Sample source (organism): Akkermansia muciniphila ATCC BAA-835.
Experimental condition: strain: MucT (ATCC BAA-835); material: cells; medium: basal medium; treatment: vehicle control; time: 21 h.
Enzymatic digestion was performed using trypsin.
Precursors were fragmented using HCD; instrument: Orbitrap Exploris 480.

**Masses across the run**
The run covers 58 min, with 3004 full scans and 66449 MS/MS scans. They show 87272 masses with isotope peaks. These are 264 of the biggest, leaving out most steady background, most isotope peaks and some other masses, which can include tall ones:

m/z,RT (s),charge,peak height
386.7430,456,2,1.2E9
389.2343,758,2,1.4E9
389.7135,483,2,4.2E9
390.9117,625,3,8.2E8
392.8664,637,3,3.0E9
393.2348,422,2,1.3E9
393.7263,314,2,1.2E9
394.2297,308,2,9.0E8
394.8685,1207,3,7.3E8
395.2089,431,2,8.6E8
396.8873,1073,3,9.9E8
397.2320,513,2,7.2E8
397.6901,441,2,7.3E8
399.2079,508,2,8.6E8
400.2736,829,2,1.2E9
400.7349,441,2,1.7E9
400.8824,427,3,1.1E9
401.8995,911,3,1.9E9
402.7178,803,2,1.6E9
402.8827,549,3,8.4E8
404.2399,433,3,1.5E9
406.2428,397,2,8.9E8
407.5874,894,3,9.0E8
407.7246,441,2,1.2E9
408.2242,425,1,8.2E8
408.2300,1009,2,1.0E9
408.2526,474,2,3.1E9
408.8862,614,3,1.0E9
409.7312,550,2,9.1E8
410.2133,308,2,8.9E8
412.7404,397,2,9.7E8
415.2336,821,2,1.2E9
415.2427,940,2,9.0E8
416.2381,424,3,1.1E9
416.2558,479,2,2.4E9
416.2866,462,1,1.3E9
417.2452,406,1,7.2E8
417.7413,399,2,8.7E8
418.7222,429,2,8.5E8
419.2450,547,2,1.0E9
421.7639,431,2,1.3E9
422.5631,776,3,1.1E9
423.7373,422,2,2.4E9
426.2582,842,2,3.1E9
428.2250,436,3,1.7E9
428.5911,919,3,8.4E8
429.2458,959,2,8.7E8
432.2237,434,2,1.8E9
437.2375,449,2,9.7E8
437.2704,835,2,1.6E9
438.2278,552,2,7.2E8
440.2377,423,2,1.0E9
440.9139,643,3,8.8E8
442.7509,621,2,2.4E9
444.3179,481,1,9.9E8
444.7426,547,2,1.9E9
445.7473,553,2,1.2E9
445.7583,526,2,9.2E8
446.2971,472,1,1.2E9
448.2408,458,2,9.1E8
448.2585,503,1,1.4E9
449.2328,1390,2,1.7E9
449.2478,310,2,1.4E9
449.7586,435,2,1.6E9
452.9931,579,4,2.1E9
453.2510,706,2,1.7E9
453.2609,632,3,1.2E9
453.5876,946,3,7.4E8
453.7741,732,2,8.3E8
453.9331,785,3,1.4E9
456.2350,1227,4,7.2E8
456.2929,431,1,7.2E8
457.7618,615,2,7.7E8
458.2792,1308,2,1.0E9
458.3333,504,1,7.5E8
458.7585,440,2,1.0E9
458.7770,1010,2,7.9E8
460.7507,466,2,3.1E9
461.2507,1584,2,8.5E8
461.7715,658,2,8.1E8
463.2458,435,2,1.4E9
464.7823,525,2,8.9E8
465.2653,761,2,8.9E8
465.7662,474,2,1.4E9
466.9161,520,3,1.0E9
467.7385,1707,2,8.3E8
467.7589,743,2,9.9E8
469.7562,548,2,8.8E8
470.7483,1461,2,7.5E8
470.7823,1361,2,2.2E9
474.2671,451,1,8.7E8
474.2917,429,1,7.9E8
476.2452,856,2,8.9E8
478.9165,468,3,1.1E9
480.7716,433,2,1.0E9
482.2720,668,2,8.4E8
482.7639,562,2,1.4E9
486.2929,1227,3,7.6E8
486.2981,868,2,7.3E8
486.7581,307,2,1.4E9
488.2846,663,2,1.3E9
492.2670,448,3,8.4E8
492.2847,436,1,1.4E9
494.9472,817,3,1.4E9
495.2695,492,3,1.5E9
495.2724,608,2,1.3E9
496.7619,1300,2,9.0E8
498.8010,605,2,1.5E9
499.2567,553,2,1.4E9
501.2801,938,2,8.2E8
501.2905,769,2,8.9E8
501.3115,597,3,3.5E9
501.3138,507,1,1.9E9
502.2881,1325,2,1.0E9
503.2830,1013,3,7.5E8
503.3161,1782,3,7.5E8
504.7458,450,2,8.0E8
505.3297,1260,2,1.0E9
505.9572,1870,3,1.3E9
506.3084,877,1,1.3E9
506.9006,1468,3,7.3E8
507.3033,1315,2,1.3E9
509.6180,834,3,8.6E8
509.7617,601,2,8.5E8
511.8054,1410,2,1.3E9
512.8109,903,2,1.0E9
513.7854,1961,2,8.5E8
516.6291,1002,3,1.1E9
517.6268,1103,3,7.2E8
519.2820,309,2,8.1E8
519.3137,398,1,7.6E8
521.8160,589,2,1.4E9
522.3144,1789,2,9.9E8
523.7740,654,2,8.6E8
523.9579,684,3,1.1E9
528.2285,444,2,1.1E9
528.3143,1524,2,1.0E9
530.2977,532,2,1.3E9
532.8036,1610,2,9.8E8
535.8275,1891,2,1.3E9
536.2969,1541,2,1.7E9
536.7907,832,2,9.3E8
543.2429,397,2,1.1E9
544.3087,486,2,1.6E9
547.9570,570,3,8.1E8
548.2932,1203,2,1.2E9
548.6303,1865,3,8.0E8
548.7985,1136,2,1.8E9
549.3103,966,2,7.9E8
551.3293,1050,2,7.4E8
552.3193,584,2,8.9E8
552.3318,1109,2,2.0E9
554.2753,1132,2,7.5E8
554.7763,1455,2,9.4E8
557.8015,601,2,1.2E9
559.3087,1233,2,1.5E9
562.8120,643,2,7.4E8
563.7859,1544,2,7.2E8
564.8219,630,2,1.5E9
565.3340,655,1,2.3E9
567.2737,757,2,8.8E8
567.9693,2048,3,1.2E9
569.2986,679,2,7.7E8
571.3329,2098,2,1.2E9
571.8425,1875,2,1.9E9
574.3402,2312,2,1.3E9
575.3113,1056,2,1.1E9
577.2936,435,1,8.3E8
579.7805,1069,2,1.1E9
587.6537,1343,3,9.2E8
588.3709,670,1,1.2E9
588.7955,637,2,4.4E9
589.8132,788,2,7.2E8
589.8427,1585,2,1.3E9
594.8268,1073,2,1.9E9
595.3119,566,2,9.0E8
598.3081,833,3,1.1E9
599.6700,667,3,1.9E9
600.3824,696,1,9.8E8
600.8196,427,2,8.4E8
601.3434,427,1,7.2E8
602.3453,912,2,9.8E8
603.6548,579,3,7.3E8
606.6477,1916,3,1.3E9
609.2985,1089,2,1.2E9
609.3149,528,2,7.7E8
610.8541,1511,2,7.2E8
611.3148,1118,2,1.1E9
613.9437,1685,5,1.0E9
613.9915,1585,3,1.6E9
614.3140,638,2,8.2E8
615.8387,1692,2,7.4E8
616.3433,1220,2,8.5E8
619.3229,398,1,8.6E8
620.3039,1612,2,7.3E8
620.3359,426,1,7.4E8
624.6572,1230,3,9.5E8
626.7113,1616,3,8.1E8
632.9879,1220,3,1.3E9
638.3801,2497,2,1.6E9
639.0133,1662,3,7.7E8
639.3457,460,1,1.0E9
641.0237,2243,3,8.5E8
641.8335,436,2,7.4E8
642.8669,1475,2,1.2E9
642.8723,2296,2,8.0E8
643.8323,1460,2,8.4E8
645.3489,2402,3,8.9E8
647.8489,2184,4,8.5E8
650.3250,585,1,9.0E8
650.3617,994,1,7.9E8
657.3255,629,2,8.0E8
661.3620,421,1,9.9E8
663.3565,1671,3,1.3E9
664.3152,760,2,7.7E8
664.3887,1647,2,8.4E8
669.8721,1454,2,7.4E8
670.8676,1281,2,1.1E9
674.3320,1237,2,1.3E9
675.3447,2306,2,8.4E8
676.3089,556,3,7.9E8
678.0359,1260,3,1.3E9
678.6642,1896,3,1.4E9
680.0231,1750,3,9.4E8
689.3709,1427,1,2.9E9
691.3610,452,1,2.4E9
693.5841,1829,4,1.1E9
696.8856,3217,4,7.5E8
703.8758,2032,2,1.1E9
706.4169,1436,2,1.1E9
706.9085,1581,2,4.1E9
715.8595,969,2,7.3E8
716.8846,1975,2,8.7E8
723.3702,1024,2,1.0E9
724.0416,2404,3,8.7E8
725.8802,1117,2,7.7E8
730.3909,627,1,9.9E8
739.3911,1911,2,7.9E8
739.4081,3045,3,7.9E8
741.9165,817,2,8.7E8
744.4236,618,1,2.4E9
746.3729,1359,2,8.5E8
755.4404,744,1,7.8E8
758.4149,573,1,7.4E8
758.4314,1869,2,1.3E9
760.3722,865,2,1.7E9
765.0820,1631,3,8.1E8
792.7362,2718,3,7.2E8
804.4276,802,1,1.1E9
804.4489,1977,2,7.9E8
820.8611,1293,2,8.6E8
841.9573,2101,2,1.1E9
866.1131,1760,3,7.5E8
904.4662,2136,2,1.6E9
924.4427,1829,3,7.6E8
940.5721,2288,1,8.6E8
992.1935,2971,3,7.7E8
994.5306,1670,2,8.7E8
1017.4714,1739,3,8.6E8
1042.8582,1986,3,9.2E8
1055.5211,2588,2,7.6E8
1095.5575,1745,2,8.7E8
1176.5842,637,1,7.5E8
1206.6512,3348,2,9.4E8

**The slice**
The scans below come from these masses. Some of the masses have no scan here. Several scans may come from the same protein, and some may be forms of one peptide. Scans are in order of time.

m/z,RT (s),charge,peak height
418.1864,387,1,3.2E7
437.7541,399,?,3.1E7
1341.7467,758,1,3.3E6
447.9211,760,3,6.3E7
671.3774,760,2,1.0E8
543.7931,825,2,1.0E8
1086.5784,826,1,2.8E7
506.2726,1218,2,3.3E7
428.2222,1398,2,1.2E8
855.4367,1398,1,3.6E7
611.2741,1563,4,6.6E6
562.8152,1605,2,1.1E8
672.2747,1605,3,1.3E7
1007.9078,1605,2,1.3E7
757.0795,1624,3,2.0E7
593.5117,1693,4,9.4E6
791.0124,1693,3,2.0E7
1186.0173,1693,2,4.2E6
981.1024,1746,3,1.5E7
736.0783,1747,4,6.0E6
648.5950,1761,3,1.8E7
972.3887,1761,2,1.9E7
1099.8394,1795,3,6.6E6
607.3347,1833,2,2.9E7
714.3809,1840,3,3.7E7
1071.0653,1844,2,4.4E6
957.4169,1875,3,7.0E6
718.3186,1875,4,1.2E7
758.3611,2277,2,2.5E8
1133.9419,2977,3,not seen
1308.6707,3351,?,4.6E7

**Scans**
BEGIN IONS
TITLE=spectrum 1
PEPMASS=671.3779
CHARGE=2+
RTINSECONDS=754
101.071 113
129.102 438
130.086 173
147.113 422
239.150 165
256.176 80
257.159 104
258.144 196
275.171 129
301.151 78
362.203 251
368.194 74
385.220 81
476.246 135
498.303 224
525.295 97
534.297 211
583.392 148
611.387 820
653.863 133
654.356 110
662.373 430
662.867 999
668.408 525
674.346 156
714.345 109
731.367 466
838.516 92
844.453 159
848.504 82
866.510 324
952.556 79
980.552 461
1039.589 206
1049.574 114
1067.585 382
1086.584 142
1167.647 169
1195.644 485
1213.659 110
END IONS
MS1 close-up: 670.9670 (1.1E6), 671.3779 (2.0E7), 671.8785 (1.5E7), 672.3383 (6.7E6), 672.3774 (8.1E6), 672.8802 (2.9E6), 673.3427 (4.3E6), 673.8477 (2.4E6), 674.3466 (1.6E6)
Leading candidate: VRELLGPTNSQK (prob. 99%)
Protein: nucleoside-diphosphate kinase (Amuc_1580, B2ULL3)
Annotated peaks: [(662.867, "parent-NH3++"), (611.387, "b(5)"), (668.408, "b(6)"), (1195.644, "b(11)"), (731.367, "y(7)"), (980.552, "b(9)"), (129.102, "y(1)-H2O"), (662.373, "parent-H2O++"), (147.113, "y(1)"), (1067.585, "b(10)"), (866.510, "b(8)"), (362.203, "y(3)"), (498.303, "b(4)"), (534.297, "b(10)++"), (1039.589, "a(10)"), (258.144, "y(2)-NH3"), (130.086, "y(1)-NH3"), (1167.647, "a(11)"), (239.150, "b(2)-NH3"), (844.453, "y(8)"), (674.346, "y(6)"), (583.392, "a(5)"), (1086.584, "y(10)"), (476.246, "y(4)"), (275.171, "y(2)"), (1049.574, "b(10)-H2O"), (101.071, "Imm-Q"), (714.345, "y(7)-NH3"), (257.159, "y(2)-H2O"), (525.295, "b(10)-H2O++"), (838.516, "a(8)"), (848.504, "b(8)-H2O"), (385.220, "b(3)"), (256.176, "b(2)"), (952.556, "a(9)"), (368.194, "b(3)-NH3")]

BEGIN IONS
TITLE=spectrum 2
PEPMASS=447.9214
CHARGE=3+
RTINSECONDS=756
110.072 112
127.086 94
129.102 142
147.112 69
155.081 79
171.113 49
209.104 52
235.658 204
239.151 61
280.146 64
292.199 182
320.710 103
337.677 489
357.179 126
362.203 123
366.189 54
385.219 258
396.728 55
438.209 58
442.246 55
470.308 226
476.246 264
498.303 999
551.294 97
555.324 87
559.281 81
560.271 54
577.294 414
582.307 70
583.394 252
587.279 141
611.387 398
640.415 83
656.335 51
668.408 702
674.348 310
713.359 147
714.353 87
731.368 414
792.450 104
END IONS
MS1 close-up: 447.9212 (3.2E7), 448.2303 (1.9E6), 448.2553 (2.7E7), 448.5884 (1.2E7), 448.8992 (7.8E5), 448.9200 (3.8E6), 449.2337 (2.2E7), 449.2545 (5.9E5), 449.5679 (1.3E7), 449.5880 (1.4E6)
The same neutral mass as scan 1, at another charge and at about the same time. Shared peaks include that scan's b(4), b(5), b(6), y(1), y(3), y(4), y(6) and y(7).
Leading candidate: VRELLGPTNSQK (prob. 99%)
Protein: nucleoside-diphosphate kinase (Amuc_1580, B2ULL3)
Annotated peaks: [(498.303, "b(4)"), (668.408, "b(6)"), (337.677, "y(6)++"), (577.294, "y(5)"), (731.368, "y(7)"), (611.387, "b(5)"), (674.348, "y(6)"), (476.246, "y(4)"), (385.219, "b(3)"), (583.394, "a(5)"), (470.308, "a(4)"), (713.359, "y(7)-H2O"), (129.102, "y(1)-H2O"), (357.179, "y(7)-H2O++"), (362.203, "y(3)"), (127.086, "GP-CO internal"), (640.415, "a(6)"), (559.281, "y(5)-H2O"), (155.081, "GP internal"), (147.112, "y(1)"), (280.146, "y(5)-H2O++"), (239.151, "b(2)-NH3"), (442.246, "parent-NH3+++"), (366.189, "y(7)++"), (560.271, "y(5)-NH3"), (656.335, "y(6)-H2O"), (171.113, "LG internal")]
Probable second peptide in the scan: HATQLPLNHVGR [z=3] - b(2) 209.104, b(4) 438.209, b(5) 551.294, y(5) 582.307, y(7) 792.450

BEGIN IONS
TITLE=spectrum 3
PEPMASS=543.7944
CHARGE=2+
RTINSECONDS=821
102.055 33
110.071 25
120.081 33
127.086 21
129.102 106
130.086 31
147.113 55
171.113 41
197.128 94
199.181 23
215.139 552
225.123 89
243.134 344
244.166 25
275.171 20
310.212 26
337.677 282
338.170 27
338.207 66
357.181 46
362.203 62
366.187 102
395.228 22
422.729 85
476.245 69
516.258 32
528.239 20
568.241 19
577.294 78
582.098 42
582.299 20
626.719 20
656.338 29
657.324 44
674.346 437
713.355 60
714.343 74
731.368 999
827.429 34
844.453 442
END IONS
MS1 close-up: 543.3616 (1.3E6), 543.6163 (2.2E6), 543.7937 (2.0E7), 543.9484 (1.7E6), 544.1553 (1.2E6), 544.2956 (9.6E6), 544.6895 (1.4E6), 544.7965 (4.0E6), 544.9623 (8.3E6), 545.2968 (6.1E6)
Against scan 1, the neutral mass is about 255.17 Da lighter. Recurring here: scan 1's y(1), y(2), y(3), y(4), y(6), y(7) and y(8). Moved by the same mass: scan 1's b(4) to 243.134 (b(2) here).
Leading candidate: ELLGPTNSQK (prob. 99%)
Protein: nucleoside-diphosphate kinase (Amuc_1580, B2ULL3)
Annotated peaks: [(731.368, "y(7)"), (215.139, "a(2)"), (844.453, "y(8)"), (674.346, "y(6)"), (243.134, "b(2)"), (337.677, "y(6)++"), (129.102, "y(1)-H2O"), (366.187, "y(7)++"), (225.123, "b(2)-H2O"), (422.729, "y(8)++"), (577.294, "y(5)"), (714.343, "y(7)-NH3"), (476.245, "y(4)"), (338.207, "b(3)-H2O"), (362.203, "y(3)"), (713.355, "y(7)-H2O"), (147.113, "y(1)"), (357.181, "y(7)-H2O++"), (657.324, "y(6)-NH3"), (171.113, "LG internal"), (827.429, "y(8)-NH3"), (102.055, "a(1)"), (130.086, "y(1)-NH3"), (656.338, "y(6)-H2O"), (395.228, "b(4)-H2O"), (275.171, "y(2)"), (528.239, "PTNSQ internal")]

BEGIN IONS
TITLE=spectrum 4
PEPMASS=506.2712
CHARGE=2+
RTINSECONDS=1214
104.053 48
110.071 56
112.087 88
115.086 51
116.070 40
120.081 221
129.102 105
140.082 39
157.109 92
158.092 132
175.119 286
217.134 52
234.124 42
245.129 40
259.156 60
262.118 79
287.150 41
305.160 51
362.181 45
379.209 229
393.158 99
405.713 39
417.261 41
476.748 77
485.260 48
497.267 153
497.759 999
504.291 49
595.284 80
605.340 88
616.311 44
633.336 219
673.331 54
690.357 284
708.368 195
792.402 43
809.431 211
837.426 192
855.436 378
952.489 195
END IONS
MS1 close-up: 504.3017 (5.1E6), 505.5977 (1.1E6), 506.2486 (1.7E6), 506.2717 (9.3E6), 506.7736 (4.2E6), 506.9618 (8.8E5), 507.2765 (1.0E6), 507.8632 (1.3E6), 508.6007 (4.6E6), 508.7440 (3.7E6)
Leading candidate: RFLSEGFR (prob. 99%)
Protein: nucleoside-diphosphate kinase (Amuc_1580, B2ULL3)
Annotated peaks: [(497.759, "parent-NH3++"), (855.436, "y(7)"), (175.119, "y(1)"), (690.357, "b(6)"), (379.209, "y(3)"), (120.081, "Imm-F"), (633.336, "b(5)"), (809.431, "a(7)"), (708.368, "y(6)"), (837.426, "b(7)"), (497.267, "parent-H2O++"), (158.092, "y(1)-NH3"), (157.109, "y(1)-H2O"), (605.340, "a(5)"), (112.087, "Imm-R-NH3"), (595.284, "y(5)"), (673.331, "b(6)-NH3"), (305.160, "y(2)-NH3"), (504.291, "b(4)"), (362.181, "y(3)-NH3"), (616.311, "b(5)-NH3"), (287.150, "b(2)-NH3"), (417.261, "b(3)")]

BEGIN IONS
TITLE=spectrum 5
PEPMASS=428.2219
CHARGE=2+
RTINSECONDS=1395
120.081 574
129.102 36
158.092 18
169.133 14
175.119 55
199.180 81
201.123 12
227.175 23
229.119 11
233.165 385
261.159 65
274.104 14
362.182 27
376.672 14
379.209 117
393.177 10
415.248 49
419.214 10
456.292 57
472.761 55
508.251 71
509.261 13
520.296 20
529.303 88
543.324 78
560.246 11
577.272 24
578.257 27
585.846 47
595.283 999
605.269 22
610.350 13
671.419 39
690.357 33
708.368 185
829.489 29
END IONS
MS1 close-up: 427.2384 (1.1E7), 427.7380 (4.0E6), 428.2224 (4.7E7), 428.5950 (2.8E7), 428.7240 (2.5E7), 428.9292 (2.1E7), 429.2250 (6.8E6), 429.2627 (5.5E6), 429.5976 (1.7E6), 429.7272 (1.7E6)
Against scan 4, this peptide measures about 156.10 Da lighter. Recurring here: that scan's y(1), y(3), y(5) and y(6). Moved by the same mass: that scan's b(3) to 261.159 (b(2) here).
Leading candidate: FLSEGFR (prob. 99%)
Protein: nucleoside-diphosphate kinase (Amuc_1580, B2ULL3)
Annotated peaks: [(595.283, "y(5)"), (120.081, "Imm-F"), (233.165, "a(2)"), (708.368, "y(6)"), (379.209, "y(3)"), (508.251, "y(4)"), (261.159, "b(2)"), (175.119, "y(1)"), (690.357, "y(6)-H2O"), (362.182, "y(3)-NH3"), (578.257, "y(5)-NH3"), (577.272, "y(5)-H2O"), (158.092, "y(1)-NH3"), (274.104, "SEG internal"), (201.123, "LS internal"), (419.214, "parent-H2O++")]
Probable second peptide in the scan: LLLDGTKSPIAR [z=3] - b(2) 227.175, y(4) 456.292, y(5) 543.324, y(6) 671.419, y(8) 829.489

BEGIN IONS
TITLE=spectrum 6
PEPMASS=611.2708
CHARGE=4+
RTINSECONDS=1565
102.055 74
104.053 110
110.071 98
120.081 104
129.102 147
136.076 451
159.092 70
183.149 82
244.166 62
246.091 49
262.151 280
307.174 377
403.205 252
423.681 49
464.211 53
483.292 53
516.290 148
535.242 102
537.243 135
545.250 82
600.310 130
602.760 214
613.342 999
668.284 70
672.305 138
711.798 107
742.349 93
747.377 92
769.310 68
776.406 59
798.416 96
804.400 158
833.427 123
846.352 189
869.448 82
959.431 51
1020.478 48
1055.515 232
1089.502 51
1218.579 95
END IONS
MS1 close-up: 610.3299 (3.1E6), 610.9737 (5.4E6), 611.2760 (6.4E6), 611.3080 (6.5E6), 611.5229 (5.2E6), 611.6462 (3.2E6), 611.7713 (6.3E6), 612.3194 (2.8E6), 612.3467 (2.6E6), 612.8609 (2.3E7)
Leading candidate: GTIRGDFGTDSMMNIC(pam)HASDSR (prob. 90%)
Protein: nucleoside-diphosphate kinase (Amuc_1580, B2ULL3)
Annotated peaks: [(262.151, "y(2)"), (602.760, "y(10)++"), (846.352, "y(7)"), (804.400, "b(8)"), (672.305, "y(6)"), (537.243, "y(9)++"), (600.310, "b(6)"), (104.053, "Imm-M"), (711.798, "y(12)++"), (120.081, "Imm-F"), (535.242, "y(5)"), (110.071, "Imm-H"), (747.377, "b(7)"), (545.250, "b(11)-H2O++"), (668.284, "y(11)++"), (769.310, "y(13)++"), (244.166, "a(3)"), (776.406, "a(8)"), (464.211, "y(4)"), (1089.502, "b(11)-H2O"), (959.431, "y(8)"), (246.091, "MN internal"), (423.681, "y(7)++"), (1020.478, "b(10)")]

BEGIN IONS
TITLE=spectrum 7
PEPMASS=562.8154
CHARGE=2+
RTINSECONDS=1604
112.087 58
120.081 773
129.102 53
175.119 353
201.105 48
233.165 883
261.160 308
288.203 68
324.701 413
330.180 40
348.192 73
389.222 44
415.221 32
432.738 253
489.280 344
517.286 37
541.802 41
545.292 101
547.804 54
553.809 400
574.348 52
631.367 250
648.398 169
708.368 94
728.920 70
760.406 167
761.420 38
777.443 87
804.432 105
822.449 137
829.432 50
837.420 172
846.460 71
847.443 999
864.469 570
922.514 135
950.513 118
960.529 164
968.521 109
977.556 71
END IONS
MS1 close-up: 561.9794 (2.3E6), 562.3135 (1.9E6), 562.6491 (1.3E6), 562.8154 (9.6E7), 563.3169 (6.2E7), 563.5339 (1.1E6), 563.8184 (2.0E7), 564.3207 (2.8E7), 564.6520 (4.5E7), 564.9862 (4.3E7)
Against scan 5, the neutral mass is about 269.19 Da heavier. Recurring here: that scan's b(2) and y(1). Moved by the same mass: that scan's y(3) to 648.398 (y(5) here), y(4) to 777.443 (y(6) here), y(5) to 864.469 (y(7) here), y(6) to 977.556 (y(8) here).
Leading candidate: FLSEGFRLR (prob. 99%)
Protein: nucleoside-diphosphate kinase (Amuc_1580, B2ULL3)
Annotated peaks: [(847.443, "y(7)-NH3"), (233.165, "a(2)"), (120.081, "Imm-F"), (864.469, "y(7)"), (324.701, "y(5)++"), (553.809, "parent-H2O++"), (175.119, "y(1)"), (489.280, "y(8)++"), (261.160, "b(2)"), (432.738, "y(7)++"), (631.367, "y(5)-NH3"), (837.420, "b(7)"), (648.398, "y(5)"), (760.406, "y(6)-NH3"), (960.529, "y(8)-NH3"), (922.514, "a(8)"), (950.513, "b(8)"), (777.443, "y(6)"), (348.192, "b(3)"), (846.460, "y(7)-H2O"), (977.556, "y(8)"), (288.203, "y(2)"), (112.087, "Imm-R-NH3"), (574.348, "y(4)-NH3"), (389.222, "y(6)++"), (330.180, "b(3)-H2O")]

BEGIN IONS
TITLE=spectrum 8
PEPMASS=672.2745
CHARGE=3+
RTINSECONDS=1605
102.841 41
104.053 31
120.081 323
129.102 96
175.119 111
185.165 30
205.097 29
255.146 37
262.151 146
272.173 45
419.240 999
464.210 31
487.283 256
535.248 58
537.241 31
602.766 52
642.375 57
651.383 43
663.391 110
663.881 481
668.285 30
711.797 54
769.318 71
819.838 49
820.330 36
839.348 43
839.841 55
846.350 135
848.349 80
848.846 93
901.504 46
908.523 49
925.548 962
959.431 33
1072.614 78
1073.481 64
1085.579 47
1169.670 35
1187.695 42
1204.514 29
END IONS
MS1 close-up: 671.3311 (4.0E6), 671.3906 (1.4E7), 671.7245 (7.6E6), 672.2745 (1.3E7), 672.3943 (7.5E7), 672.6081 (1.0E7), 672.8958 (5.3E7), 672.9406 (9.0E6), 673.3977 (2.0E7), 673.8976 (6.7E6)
Against scan 6, the neutral mass is about 427.25 Da lighter. The peaks in common include scan 6's y(5), y(7), y(8), y(9)++, y(10)++, y(11)++, y(12)++ and y(13)++.
Leading candidate: GDFGTDSMMNIC(pam)HASDSR (prob. 75%) / something unlisted (prob. 25%)
Protein: nucleoside-diphosphate kinase (Amuc_1580, B2ULL3), if the peptide is right
Annotated peaks: [(120.081, "Imm-F"), (262.151, "y(2)"), (846.350, "y(7)"), (175.119, "y(1)"), (848.846, "y(15)++ iso1"), (848.349, "y(15)++"), (769.318, "y(13)++"), (1073.481, "y(9)"), (535.248, "y(5)"), (839.841, "y(15)-NH3++"), (711.797, "y(12)++"), (602.766, "y(10)++"), (819.838, "y(14)++"), (839.348, "y(15)-H2O++"), (959.431, "y(8)"), (537.241, "y(9)++"), (464.210, "y(4)"), (104.053, "Imm-M"), (668.285, "y(11)++"), (1204.514, "y(10)")]

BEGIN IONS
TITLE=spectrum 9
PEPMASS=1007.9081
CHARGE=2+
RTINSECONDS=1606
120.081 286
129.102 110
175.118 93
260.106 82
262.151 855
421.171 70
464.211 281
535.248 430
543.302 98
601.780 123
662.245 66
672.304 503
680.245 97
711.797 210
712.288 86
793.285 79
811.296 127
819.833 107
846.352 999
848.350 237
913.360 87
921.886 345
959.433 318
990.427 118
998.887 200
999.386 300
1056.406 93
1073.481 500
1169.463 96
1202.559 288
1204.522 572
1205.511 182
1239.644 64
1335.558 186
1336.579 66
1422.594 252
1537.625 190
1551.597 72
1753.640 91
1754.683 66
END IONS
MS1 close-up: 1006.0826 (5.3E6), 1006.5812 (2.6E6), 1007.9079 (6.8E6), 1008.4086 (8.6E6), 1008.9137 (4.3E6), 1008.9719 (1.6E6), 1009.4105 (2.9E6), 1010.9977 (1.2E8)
Compared with scan 6, the neutral mass is about 427.25 Da lighter. The peaks in common include that scan's y(2), y(4), y(5), y(6), y(7), y(8) and y(12)++.
Leading candidate: GDFGTDSMMNIC(pam)HASDSR (prob. 90%)
Protein: nucleoside-diphosphate kinase (Amuc_1580, B2ULL3)
Annotated peaks: [(846.352, "y(7)"), (262.151, "y(2)"), (1204.522, "y(10)"), (672.304, "y(6)"), (1073.481, "y(9)"), (535.248, "y(5)"), (921.886, "y(16)++"), (959.433, "y(8)"), (999.386, "parent-NH3++"), (120.081, "Imm-F"), (464.211, "y(4)"), (1422.594, "y(12)"), (848.350, "y(15)++"), (711.797, "y(12)++"), (998.887, "parent-H2O++"), (1537.625, "y(13)"), (1335.558, "y(11)"), (811.296, "b(8)"), (819.833, "b(15)++"), (680.245, "b(7)"), (1169.463, "b(11)"), (175.118, "y(1)"), (1753.640, "b(16)"), (913.360, "y(16)-NH3++"), (793.285, "b(8)-H2O"), (1551.597, "b(14)"), (421.171, "DFGT internal"), (662.245, "b(7)-H2O")]

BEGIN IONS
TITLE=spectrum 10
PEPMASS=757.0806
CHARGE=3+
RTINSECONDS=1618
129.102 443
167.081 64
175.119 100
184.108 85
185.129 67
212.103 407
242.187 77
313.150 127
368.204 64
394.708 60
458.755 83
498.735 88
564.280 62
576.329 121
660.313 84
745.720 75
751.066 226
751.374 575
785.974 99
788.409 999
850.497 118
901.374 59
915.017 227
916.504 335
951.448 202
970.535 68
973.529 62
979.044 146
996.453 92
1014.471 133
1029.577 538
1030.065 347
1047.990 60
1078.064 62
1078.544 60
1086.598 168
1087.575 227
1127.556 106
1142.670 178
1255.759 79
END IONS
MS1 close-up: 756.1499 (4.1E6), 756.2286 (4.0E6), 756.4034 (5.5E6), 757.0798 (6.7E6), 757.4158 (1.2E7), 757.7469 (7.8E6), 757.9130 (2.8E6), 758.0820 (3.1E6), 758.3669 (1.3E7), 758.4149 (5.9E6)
Leading candidate: PNTQEETTLILLKPDC(pam)VRK (prob. 70%) / something unlisted (prob. 30%)
Protein: nucleoside-diphosphate kinase (Amuc_1580, B2ULL3), if the peptide is right
Annotated peaks: [(788.409, "y(6)"), (1029.577, "y(8)"), (129.102, "y(1)-H2O"), (212.103, "b(2)"), (916.504, "y(7)"), (915.017, "y(15)++"), (751.066, "parent-H2O+++"), (1142.670, "y(9)"), (1086.598, "y(18)++"), (979.044, "y(16)++"), (1014.471, "b(9)"), (313.150, "b(3)"), (576.329, "y(4)"), (850.497, "y(14)++"), (1127.556, "b(10)"), (785.974, "y(13)++"), (996.453, "b(9)-H2O"), (184.108, "a(2)"), (458.755, "y(7)++"), (1255.759, "y(10)"), (242.187, "LK internal"), (970.535, "y(16)-NH3++"), (1078.064, "y(18)-NH3++"), (394.708, "y(6)++")]

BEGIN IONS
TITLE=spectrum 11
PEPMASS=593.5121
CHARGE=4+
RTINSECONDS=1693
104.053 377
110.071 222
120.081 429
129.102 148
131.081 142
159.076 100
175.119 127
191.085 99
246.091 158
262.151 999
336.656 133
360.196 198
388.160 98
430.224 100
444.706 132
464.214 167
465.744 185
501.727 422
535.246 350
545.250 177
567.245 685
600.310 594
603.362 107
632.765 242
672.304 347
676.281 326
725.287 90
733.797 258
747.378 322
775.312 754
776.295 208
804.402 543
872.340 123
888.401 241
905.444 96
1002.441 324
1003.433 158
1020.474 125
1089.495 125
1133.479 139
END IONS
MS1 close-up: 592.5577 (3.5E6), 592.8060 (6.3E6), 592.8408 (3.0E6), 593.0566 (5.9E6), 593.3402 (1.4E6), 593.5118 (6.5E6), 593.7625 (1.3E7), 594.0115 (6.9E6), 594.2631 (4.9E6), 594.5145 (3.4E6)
Relative to scan 6, the neutral mass is about 71.03 Da lighter. Shared peaks include that scan's b(6), b(7), b(8), b(10), y(2), y(4), y(5) and y(6). Shifted by that mass, divided by the ion's charge: scan 6's y(7) to 775.312, y(7)++ to 388.160, y(8) to 888.401, y(9)++ to 501.727, y(10)++ to 567.245.
Leading candidate: GTIRGDFGTDSMMNICHASDSR (prob. 99%)
Protein: nucleoside-diphosphate kinase (Amuc_1580, B2ULL3)
Annotated peaks: [(262.151, "y(2)"), (775.312, "y(7)"), (567.245, "y(10)++"), (600.310, "b(6)"), (804.402, "b(8)"), (120.081, "Imm-F"), (501.727, "y(9)++"), (104.053, "Imm-M"), (535.246, "y(5)"), (672.304, "y(6)"), (676.281, "y(12)++"), (1002.441, "y(9)"), (747.378, "b(7)"), (733.797, "y(13)++"), (632.765, "y(11)++"), (888.401, "y(8)"), (110.071, "Imm-H"), (545.250, "b(11)-H2O++"), (464.214, "y(4)"), (246.091, "MN internal"), (131.081, "a(2)"), (1133.479, "y(10)"), (336.656, "y(6)++"), (444.706, "y(8)++"), (175.119, "y(1)"), (1089.495, "b(11)-H2O"), (1020.474, "b(10)"), (159.076, "b(2)"), (388.160, "y(7)++"), (905.444, "b(9)"), (725.287, "y(13)-NH3++")]

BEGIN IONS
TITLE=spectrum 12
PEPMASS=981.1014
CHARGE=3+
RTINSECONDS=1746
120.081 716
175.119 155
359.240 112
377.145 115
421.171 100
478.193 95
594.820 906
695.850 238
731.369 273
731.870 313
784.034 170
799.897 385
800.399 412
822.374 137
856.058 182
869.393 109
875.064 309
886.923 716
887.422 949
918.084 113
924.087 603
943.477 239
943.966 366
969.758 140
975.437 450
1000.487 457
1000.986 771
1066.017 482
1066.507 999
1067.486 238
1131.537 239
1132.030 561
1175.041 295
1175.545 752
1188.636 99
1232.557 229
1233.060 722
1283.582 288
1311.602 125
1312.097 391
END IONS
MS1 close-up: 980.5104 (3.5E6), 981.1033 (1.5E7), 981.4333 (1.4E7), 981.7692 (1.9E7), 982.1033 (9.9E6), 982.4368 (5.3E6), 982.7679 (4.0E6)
Relative to scan 9, this peptide measures about 926.48 Da heavier. The peaks in common include that scan's y(1). Shifted by that mass, divided by the ion's charge: scan 9's y(2) to 1188.636 (y(11) here), y(12)++ to 1175.041 (y(21)++ here), y(15)++ to 1311.602 (y(24)++ here).
Leading candidate: GDFGTDSMMNIC(pam)HASDSRESAAVELAR (prob. 90%)
Protein: nucleoside-diphosphate kinase (Amuc_1580, B2ULL3)
Annotated peaks: [(887.422, "y(16)++ iso1"), (594.820, "y(11)++"), (1000.986, "y(18)++ iso1"), (1175.545, "y(21)++ iso1"), (120.081, "Imm-F"), (886.923, "y(16)++"), (1132.030, "y(20)++ iso1"), (1000.487, "y(18)++"), (975.437, "parent-NH3+++"), (800.399, "y(15)++ iso1"), (799.897, "y(15)++"), (731.870, "y(14)++ iso1"), (1175.041, "y(21)++"), (731.369, "y(14)++"), (1131.537, "y(20)++"), (695.850, "y(13)++"), (1232.557, "y(22)++"), (175.119, "y(1)"), (1311.602, "y(24)++"), (377.145, "b(4)"), (359.240, "y(3)"), (421.171, "DFGT internal"), (1188.636, "y(11)"), (478.193, "b(5)")]

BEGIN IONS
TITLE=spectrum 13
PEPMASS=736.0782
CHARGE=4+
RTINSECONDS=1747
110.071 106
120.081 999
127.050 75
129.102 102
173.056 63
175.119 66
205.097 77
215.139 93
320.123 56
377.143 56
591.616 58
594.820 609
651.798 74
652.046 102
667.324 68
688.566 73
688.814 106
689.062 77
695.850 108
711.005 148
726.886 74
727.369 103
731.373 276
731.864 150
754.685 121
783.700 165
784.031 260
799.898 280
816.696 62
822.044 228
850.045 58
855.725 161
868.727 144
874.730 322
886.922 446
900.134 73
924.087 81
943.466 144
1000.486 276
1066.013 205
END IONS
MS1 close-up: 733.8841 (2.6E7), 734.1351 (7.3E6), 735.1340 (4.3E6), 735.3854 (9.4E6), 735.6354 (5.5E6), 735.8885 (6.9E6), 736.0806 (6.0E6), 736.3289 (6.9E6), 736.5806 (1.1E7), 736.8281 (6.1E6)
Same neutral mass as scan 12, in a different charge state and at about the same time. Recurring here: scan 12's b(4), y(1), y(11)++, y(13)++, y(14)++, y(15)++, y(16)++ and y(18)++.
Leading candidate: GDFGTDSMMNIC(pam)HASDSRESAAVELAR (prob. 90%)
Protein: nucleoside-diphosphate kinase (Amuc_1580, B2ULL3)
Annotated peaks: [(120.081, "Imm-F"), (594.820, "y(11)++"), (886.922, "y(16)++"), (874.730, "y(24)+++"), (799.898, "y(15)++"), (731.373, "y(14)++"), (1000.486, "y(18)++"), (784.031, "y(21)+++ iso1"), (822.044, "y(22)+++"), (1066.013, "y(19)++"), (783.700, "y(21)+++"), (855.725, "y(23)+++"), (711.005, "y(19)+++"), (943.466, "y(17)++"), (754.685, "y(20)+++"), (695.850, "y(13)++"), (110.071, "Imm-H"), (205.097, "FG internal"), (667.324, "y(18)+++"), (175.119, "y(1)"), (173.056, "b(2)"), (591.616, "y(16)+++"), (320.123, "b(3)"), (377.143, "b(4)")]

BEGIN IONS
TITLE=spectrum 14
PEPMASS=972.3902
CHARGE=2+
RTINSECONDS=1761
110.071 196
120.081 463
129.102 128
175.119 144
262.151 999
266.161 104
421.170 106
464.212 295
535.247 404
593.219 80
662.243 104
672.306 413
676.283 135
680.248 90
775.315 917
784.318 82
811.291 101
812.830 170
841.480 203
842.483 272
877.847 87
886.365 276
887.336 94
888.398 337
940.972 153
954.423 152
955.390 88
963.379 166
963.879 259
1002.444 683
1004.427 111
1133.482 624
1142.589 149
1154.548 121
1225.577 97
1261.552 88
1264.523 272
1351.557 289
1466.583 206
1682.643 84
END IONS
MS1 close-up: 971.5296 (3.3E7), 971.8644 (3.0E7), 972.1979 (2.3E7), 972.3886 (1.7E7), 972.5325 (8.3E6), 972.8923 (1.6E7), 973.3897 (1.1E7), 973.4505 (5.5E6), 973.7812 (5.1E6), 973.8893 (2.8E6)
Relative to scan 9, this peptide measures about 71.04 Da lighter. Shared peaks include that scan's b(7), b(8), y(1), y(2), y(4), y(5) and y(6). Moved by the same mass: scan 9's y(7) to 775.315, y(8) to 888.398, y(9) to 1002.444, y(10) to 1133.482, y(11) to 1264.523.
Leading candidate: GDFGTDSMMNICHASDSR (prob. 99%)
Protein: nucleoside-diphosphate kinase (Amuc_1580, B2ULL3)
Annotated peaks: [(262.151, "y(2)"), (775.315, "y(7)"), (1002.444, "y(9)"), (1133.482, "y(10)"), (120.081, "Imm-F"), (672.306, "y(6)"), (535.247, "y(5)"), (888.398, "y(8)"), (464.212, "y(4)"), (1351.557, "y(12)"), (886.365, "y(16)++"), (1264.523, "y(11)"), (963.879, "parent-NH3++"), (1466.583, "y(13)"), (110.071, "Imm-H"), (812.830, "y(15)++"), (963.379, "parent-H2O++"), (175.119, "y(1)"), (676.283, "y(12)++"), (421.170, "DFGT internal"), (662.243, "b(7)-H2O"), (811.291, "b(8)"), (680.248, "b(7)"), (877.847, "y(16)-NH3++"), (784.318, "y(14)++"), (593.219, "b(6)")]

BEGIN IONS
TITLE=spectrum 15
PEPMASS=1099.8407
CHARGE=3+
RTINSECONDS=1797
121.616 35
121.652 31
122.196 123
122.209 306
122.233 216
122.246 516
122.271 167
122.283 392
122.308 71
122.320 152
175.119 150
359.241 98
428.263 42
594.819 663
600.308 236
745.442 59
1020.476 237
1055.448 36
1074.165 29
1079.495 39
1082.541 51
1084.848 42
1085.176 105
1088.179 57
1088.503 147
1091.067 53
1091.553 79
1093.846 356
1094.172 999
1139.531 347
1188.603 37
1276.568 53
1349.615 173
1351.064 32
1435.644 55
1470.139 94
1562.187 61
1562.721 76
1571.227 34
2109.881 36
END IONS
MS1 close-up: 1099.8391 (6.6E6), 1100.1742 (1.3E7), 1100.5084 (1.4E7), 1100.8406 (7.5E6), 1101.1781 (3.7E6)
Relative to scan 11, this peptide measures about 926.48 Da heavier. Recurring here: scan 11's b(6), b(10) and y(1). Shifted by that mass, divided by the ion's charge: that scan's y(12)++ to 1139.531 (y(21)++ here).
Leading candidate: GTIRGDFGTDSMMNICHASDSRESAAVELAR (prob. 60%) / something unlisted (prob. 40%)
Protein: nucleoside-diphosphate kinase (Amuc_1580, B2ULL3), if the peptide is right
Annotated peaks: [(1094.172, "parent-NH3+++"), (594.819, "y(11)++"), (1093.846, "parent-H2O+++"), (1139.531, "y(21)++"), (1020.476, "b(10)"), (600.308, "b(6)"), (1349.615, "y(25)++"), (175.119, "y(1)"), (359.241, "y(3)"), (1470.139, "b(28)++"), (1562.187, "b(30)++"), (1435.644, "y(27)++"), (428.263, "b(4)"), (1055.448, "b(20)++"), (2109.881, "b(20)")]

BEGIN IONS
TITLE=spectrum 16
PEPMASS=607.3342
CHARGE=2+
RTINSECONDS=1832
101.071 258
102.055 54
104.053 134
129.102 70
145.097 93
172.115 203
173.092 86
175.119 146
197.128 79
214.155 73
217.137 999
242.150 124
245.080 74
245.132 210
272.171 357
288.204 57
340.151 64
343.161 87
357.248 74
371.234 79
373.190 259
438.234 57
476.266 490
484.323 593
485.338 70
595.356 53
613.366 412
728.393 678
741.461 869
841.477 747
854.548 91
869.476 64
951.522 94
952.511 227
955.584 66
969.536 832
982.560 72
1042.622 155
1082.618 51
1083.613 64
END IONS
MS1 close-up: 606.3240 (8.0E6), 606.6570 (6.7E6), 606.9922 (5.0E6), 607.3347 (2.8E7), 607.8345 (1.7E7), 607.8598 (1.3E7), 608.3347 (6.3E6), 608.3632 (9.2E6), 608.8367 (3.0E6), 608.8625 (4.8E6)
Leading candidate: MIQLDEPVLR (prob. 99%)
Protein: nucleoside-diphosphate kinase (Amuc_1580, B2ULL3)
Annotated peaks: [(217.137, "a(2)"), (969.536, "y(8)"), (841.477, "y(7)"), (728.393, "y(6)"), (484.323, "y(4)"), (476.266, "y(8)-H2O++"), (613.366, "y(5)"), (373.190, "b(3)"), (101.071, "Imm-Q"), (952.511, "y(8)-NH3"), (245.132, "b(2)"), (175.119, "y(1)"), (104.053, "Imm-M"), (242.150, "IQ internal"), (951.522, "y(8)-H2O"), (197.128, "PV internal"), (214.155, "IQ-CO internal"), (1083.613, "y(9) iso1"), (288.204, "y(2)"), (102.055, "Imm-E"), (595.356, "y(5)-H2O"), (1082.618, "y(9)")]

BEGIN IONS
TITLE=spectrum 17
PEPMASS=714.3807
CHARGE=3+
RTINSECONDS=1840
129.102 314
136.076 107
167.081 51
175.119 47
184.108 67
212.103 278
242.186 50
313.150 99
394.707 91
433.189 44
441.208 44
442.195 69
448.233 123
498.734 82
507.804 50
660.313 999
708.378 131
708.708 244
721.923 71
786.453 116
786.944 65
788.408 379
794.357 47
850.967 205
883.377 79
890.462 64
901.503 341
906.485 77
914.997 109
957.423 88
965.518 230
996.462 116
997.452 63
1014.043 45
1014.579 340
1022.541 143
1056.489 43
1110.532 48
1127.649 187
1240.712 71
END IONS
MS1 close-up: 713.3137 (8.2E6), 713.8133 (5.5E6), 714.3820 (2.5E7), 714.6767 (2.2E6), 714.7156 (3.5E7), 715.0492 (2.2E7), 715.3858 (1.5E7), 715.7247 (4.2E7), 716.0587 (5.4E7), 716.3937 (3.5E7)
Leading candidate: PNTQEETTLILLKPDC(pam)VR (prob. 75%) / something unlisted (prob. 25%)
Protein: nucleoside-diphosphate kinase (Amuc_1580, B2ULL3), if the peptide is right
Annotated peaks: [(660.313, "y(5)"), (788.408, "y(6)"), (1014.579, "y(8)"), (212.103, "b(2)"), (708.708, "parent-NH3+++"), (965.518, "y(16)++"), (850.967, "y(14)++"), (1022.541, "y(17)++"), (708.378, "parent-H2O+++"), (448.233, "y(3)"), (996.462, "b(9)-H2O"), (914.997, "y(15)++"), (313.150, "b(3)"), (394.707, "y(6)++"), (883.377, "b(8)-H2O"), (906.485, "y(15)-NH3++"), (721.923, "y(12)++"), (184.108, "a(2)"), (997.452, "b(9)-NH3"), (242.186, "LK internal"), (1110.532, "b(10)-NH3"), (175.119, "y(1)"), (441.208, "b(4)")]

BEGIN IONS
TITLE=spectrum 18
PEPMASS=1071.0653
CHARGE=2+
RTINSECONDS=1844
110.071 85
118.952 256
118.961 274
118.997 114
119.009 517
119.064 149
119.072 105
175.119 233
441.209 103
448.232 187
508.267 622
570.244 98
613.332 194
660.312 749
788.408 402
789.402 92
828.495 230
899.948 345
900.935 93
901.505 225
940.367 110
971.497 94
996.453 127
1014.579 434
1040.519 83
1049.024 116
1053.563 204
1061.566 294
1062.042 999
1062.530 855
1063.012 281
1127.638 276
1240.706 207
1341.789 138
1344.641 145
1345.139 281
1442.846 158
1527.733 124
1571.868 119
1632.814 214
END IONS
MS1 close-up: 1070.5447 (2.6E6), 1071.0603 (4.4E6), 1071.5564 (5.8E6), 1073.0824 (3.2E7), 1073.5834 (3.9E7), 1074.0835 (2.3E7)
Leading candidate: PNTQEETTLILLKPDC(pam)VR (prob. 75%) / something unlisted (prob. 25%)
Protein: nucleoside-diphosphate kinase (Amuc_1580, B2ULL3), if the peptide is right
Annotated peaks: [(660.312, "y(5)"), (1014.579, "y(8)"), (788.408, "y(6)"), (175.119, "y(1)"), (901.505, "y(7)"), (448.232, "y(3)"), (1442.846, "y(12)"), (1341.789, "y(11)"), (996.453, "b(9)-H2O"), (1571.868, "y(13)"), (441.209, "b(4)"), (570.244, "b(5)")]

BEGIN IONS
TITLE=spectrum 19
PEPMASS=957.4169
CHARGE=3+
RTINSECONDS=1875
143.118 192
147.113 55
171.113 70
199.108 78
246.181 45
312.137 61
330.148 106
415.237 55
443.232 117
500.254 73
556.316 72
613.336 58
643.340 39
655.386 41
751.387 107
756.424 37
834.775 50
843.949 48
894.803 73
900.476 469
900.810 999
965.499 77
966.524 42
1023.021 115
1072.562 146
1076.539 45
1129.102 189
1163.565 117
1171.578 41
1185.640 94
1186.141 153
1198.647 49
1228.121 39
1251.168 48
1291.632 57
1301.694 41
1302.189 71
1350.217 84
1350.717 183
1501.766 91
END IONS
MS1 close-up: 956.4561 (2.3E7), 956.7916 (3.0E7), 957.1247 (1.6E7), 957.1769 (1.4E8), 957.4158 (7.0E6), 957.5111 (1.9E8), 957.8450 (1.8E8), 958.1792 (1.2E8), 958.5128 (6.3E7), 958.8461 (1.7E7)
Leading candidate: GDFGTDSMMNICHASDSRESAAVELAR (prob. 60%) / something unlisted (prob. 40%)
Protein: nucleoside-diphosphate kinase (Amuc_1580, B2ULL3), if the peptide is right
Annotated peaks: [(643.340, "y(12)-H2O++")]
Probable second peptide in the scan: GIPTMILVDKDGKPIQSSQNMEQLVK [z=3] - y(1) 147.113, b(2) 171.113, y(2) 246.181, b(5) 500.254, b(6) 613.336, y(9) 1076.539, y(10) 1163.565, y(11) 1291.632, y(13) 1501.766

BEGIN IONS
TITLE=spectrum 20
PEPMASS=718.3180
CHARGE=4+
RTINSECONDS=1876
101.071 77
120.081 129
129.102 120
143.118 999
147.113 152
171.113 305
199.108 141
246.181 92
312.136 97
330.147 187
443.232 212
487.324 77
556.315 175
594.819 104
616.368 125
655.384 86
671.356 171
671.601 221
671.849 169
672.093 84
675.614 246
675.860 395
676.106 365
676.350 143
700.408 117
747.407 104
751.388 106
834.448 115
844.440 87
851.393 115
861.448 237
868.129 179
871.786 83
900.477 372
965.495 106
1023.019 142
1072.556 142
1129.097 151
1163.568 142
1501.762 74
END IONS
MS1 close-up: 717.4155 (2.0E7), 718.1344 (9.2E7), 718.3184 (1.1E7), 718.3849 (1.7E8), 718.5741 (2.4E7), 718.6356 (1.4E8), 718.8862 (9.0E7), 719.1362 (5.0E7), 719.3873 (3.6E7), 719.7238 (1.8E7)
Leading candidate: GDFGTDSMMNICHASDSRESAAVELAR (prob. 60%) / something unlisted (prob. 40%)
Protein: nucleoside-diphosphate kinase (Amuc_1580, B2ULL3), if the peptide is right
Annotated peaks: [(120.081, "Imm-F"), (851.393, "y(16)++"), (594.819, "y(11)++")]
Probable second peptide in the scan: GIPTMILVDKDGKPIQSSQNMEQLVK [z=4] - y(1) 147.113, b(2) 171.113, y(2) 246.181, y(4) 487.324, y(5) 616.368, y(6) 747.407, y(7) 861.448, y(10) 1163.568, y(13) 1501.762

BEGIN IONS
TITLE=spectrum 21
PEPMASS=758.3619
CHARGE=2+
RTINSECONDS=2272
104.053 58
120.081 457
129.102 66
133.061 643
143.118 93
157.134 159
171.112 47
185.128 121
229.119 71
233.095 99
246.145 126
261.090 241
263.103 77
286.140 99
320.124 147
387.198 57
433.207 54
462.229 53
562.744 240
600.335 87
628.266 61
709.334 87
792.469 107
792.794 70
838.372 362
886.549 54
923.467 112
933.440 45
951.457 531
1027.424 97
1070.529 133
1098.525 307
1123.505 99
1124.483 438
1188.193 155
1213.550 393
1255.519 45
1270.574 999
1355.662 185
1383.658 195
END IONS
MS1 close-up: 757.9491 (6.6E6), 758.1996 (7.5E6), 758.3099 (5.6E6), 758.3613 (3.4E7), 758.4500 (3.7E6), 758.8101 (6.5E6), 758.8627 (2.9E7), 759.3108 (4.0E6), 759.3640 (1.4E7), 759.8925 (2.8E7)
Leading candidate: FFREEELFDGLN (prob. 99%)
Protein: nucleoside-diphosphate kinase (Amuc_1580, B2ULL3)
Annotated peaks: [(1270.574, "b(10)"), (133.061, "y(1)"), (951.457, "b(7)"), (120.081, "Imm-F"), (1213.550, "b(9)"), (838.372, "b(6)"), (1098.525, "b(8)"), (1383.658, "b(11)"), (1355.662, "a(11)"), (320.124, "FDG internal"), (1070.529, "a(8)"), (246.145, "y(2)"), (923.467, "a(7)"), (286.140, "y(3)-NH3"), (143.118, "GL-CO internal"), (709.334, "b(5)"), (263.103, "FD internal"), (229.119, "y(2)-NH3"), (433.207, "LFDG internal"), (171.112, "GL internal"), (933.440, "b(7)-H2O")]

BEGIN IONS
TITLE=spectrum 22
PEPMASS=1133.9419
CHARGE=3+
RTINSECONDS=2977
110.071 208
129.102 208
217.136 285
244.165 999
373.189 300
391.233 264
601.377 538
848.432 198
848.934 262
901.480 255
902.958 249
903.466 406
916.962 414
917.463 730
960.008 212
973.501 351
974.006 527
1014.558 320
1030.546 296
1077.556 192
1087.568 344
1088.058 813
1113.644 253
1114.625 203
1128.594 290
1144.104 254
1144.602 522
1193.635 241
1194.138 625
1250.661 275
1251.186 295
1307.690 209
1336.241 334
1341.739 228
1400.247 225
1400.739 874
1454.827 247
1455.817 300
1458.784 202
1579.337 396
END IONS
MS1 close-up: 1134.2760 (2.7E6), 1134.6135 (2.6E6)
Leading candidate: MIQLDEPVLREHYAHILDLVINGEPLFPK (prob. 90%)
Protein: nucleoside-diphosphate kinase (Amuc_1580, B2ULL3)
Annotated peaks: [(244.165, "y(2)"), (917.463, "b(15)++ iso1"), (1194.138, "b(20)++ iso1"), (601.377, "y(5)"), (974.006, "b(16)++ iso1"), (1144.602, "b(19)++ iso1"), (916.962, "b(15)++"), (973.501, "b(16)++"), (1087.568, "b(18)++"), (1014.558, "y(9)"), (373.189, "b(3)"), (217.136, "a(2)"), (391.233, "y(3)"), (848.934, "b(14)++ iso1"), (901.480, "y(8)"), (1144.104, "b(19)++"), (1113.644, "y(10)"), (1454.827, "y(13)"), (1193.635, "b(20)++"), (1341.739, "y(12)"), (1400.247, "b(24)++"), (1307.690, "b(11)-NH3"), (129.102, "y(1)-H2O"), (110.071, "Imm-H"), (848.432, "b(14)++")]

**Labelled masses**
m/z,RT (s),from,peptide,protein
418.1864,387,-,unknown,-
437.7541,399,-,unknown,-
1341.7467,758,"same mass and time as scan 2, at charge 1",VRELLGPTNSQK,nucleoside-diphosphate kinase (B2ULL3)
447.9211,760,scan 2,VRELLGPTNSQK,nucleoside-diphosphate kinase (B2ULL3)
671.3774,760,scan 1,VRELLGPTNSQK,nucleoside-diphosphate kinase (B2ULL3)
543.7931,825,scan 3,ELLGPTNSQK,nucleoside-diphosphate kinase (B2ULL3)
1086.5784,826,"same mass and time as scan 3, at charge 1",ELLGPTNSQK,nucleoside-diphosphate kinase (B2ULL3)
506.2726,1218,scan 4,RFLSEGFR,nucleoside-diphosphate kinase (B2ULL3)
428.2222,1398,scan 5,FLSEGFR,nucleoside-diphosphate kinase (B2ULL3)
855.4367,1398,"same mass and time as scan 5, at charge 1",FLSEGFR,nucleoside-diphosphate kinase (B2ULL3)
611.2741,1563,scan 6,GTIRGDFGTDSMMNIC(pam)HASDSR,nucleoside-diphosphate kinase (B2ULL3)
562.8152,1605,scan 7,FLSEGFRLR,nucleoside-diphosphate kinase (B2ULL3)
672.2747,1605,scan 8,GDFGTDSMMNIC(pam)HASDSR (uncertain),"nucleoside-diphosphate kinase (B2ULL3), if the peptide is right"
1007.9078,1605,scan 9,GDFGTDSMMNIC(pam)HASDSR,nucleoside-diphosphate kinase (B2ULL3)
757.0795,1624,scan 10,PNTQEETTLILLKPDC(pam)VRK (uncertain),"nucleoside-diphosphate kinase (B2ULL3), if the peptide is right"
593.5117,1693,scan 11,GTIRGDFGTDSMMNICHASDSR,nucleoside-diphosphate kinase (B2ULL3)
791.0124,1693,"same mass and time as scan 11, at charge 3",GTIRGDFGTDSMMNICHASDSR,nucleoside-diphosphate kinase (B2ULL3)
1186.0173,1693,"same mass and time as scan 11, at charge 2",GTIRGDFGTDSMMNICHASDSR,nucleoside-diphosphate kinase (B2ULL3)
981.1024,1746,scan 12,GDFGTDSMMNIC(pam)HASDSRESAAVELAR,nucleoside-diphosphate kinase (B2ULL3)
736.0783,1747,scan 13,GDFGTDSMMNIC(pam)HASDSRESAAVELAR,nucleoside-diphosphate kinase (B2ULL3)
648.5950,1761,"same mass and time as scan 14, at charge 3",GDFGTDSMMNICHASDSR,nucleoside-diphosphate kinase (B2ULL3)
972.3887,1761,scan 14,GDFGTDSMMNICHASDSR,nucleoside-diphosphate kinase (B2ULL3)
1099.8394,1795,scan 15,GTIRGDFGTDSMMNICHASDSRESAAVELAR (uncertain),"nucleoside-diphosphate kinase (B2ULL3), if the peptide is right"
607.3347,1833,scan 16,MIQLDEPVLR,nucleoside-diphosphate kinase (B2ULL3)
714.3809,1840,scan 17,PNTQEETTLILLKPDC(pam)VR (uncertain),"nucleoside-diphosphate kinase (B2ULL3), if the peptide is right"
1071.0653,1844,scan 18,PNTQEETTLILLKPDC(pam)VR (uncertain),"nucleoside-diphosphate kinase (B2ULL3), if the peptide is right"
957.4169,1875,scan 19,GDFGTDSMMNICHASDSRESAAVELAR (uncertain),"nucleoside-diphosphate kinase (B2ULL3), if the peptide is right"
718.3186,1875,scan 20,GDFGTDSMMNICHASDSRESAAVELAR (uncertain),"nucleoside-diphosphate kinase (B2ULL3), if the peptide is right"
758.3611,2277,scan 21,FFREEELFDGLN,nucleoside-diphosphate kinase (B2ULL3)
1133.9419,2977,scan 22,MIQLDEPVLREHYAHILDLVINGEPLFPK,nucleoside-diphosphate kinase (B2ULL3)
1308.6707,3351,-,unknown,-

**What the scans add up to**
- Scans 1, 2, 3, 4, 5, 6, 7, 9, 11, 12, 13, 14, 16, 21 and 22: 11 peptides of nucleoside-diphosphate kinase (Amuc_1580, B2ULL3). These scans cover residues 29-38, 42-70, 94-105 and 109-151 of its 151 residues. Scans 8, 10, 15, 17, 18, 19 and 20 may belong here too.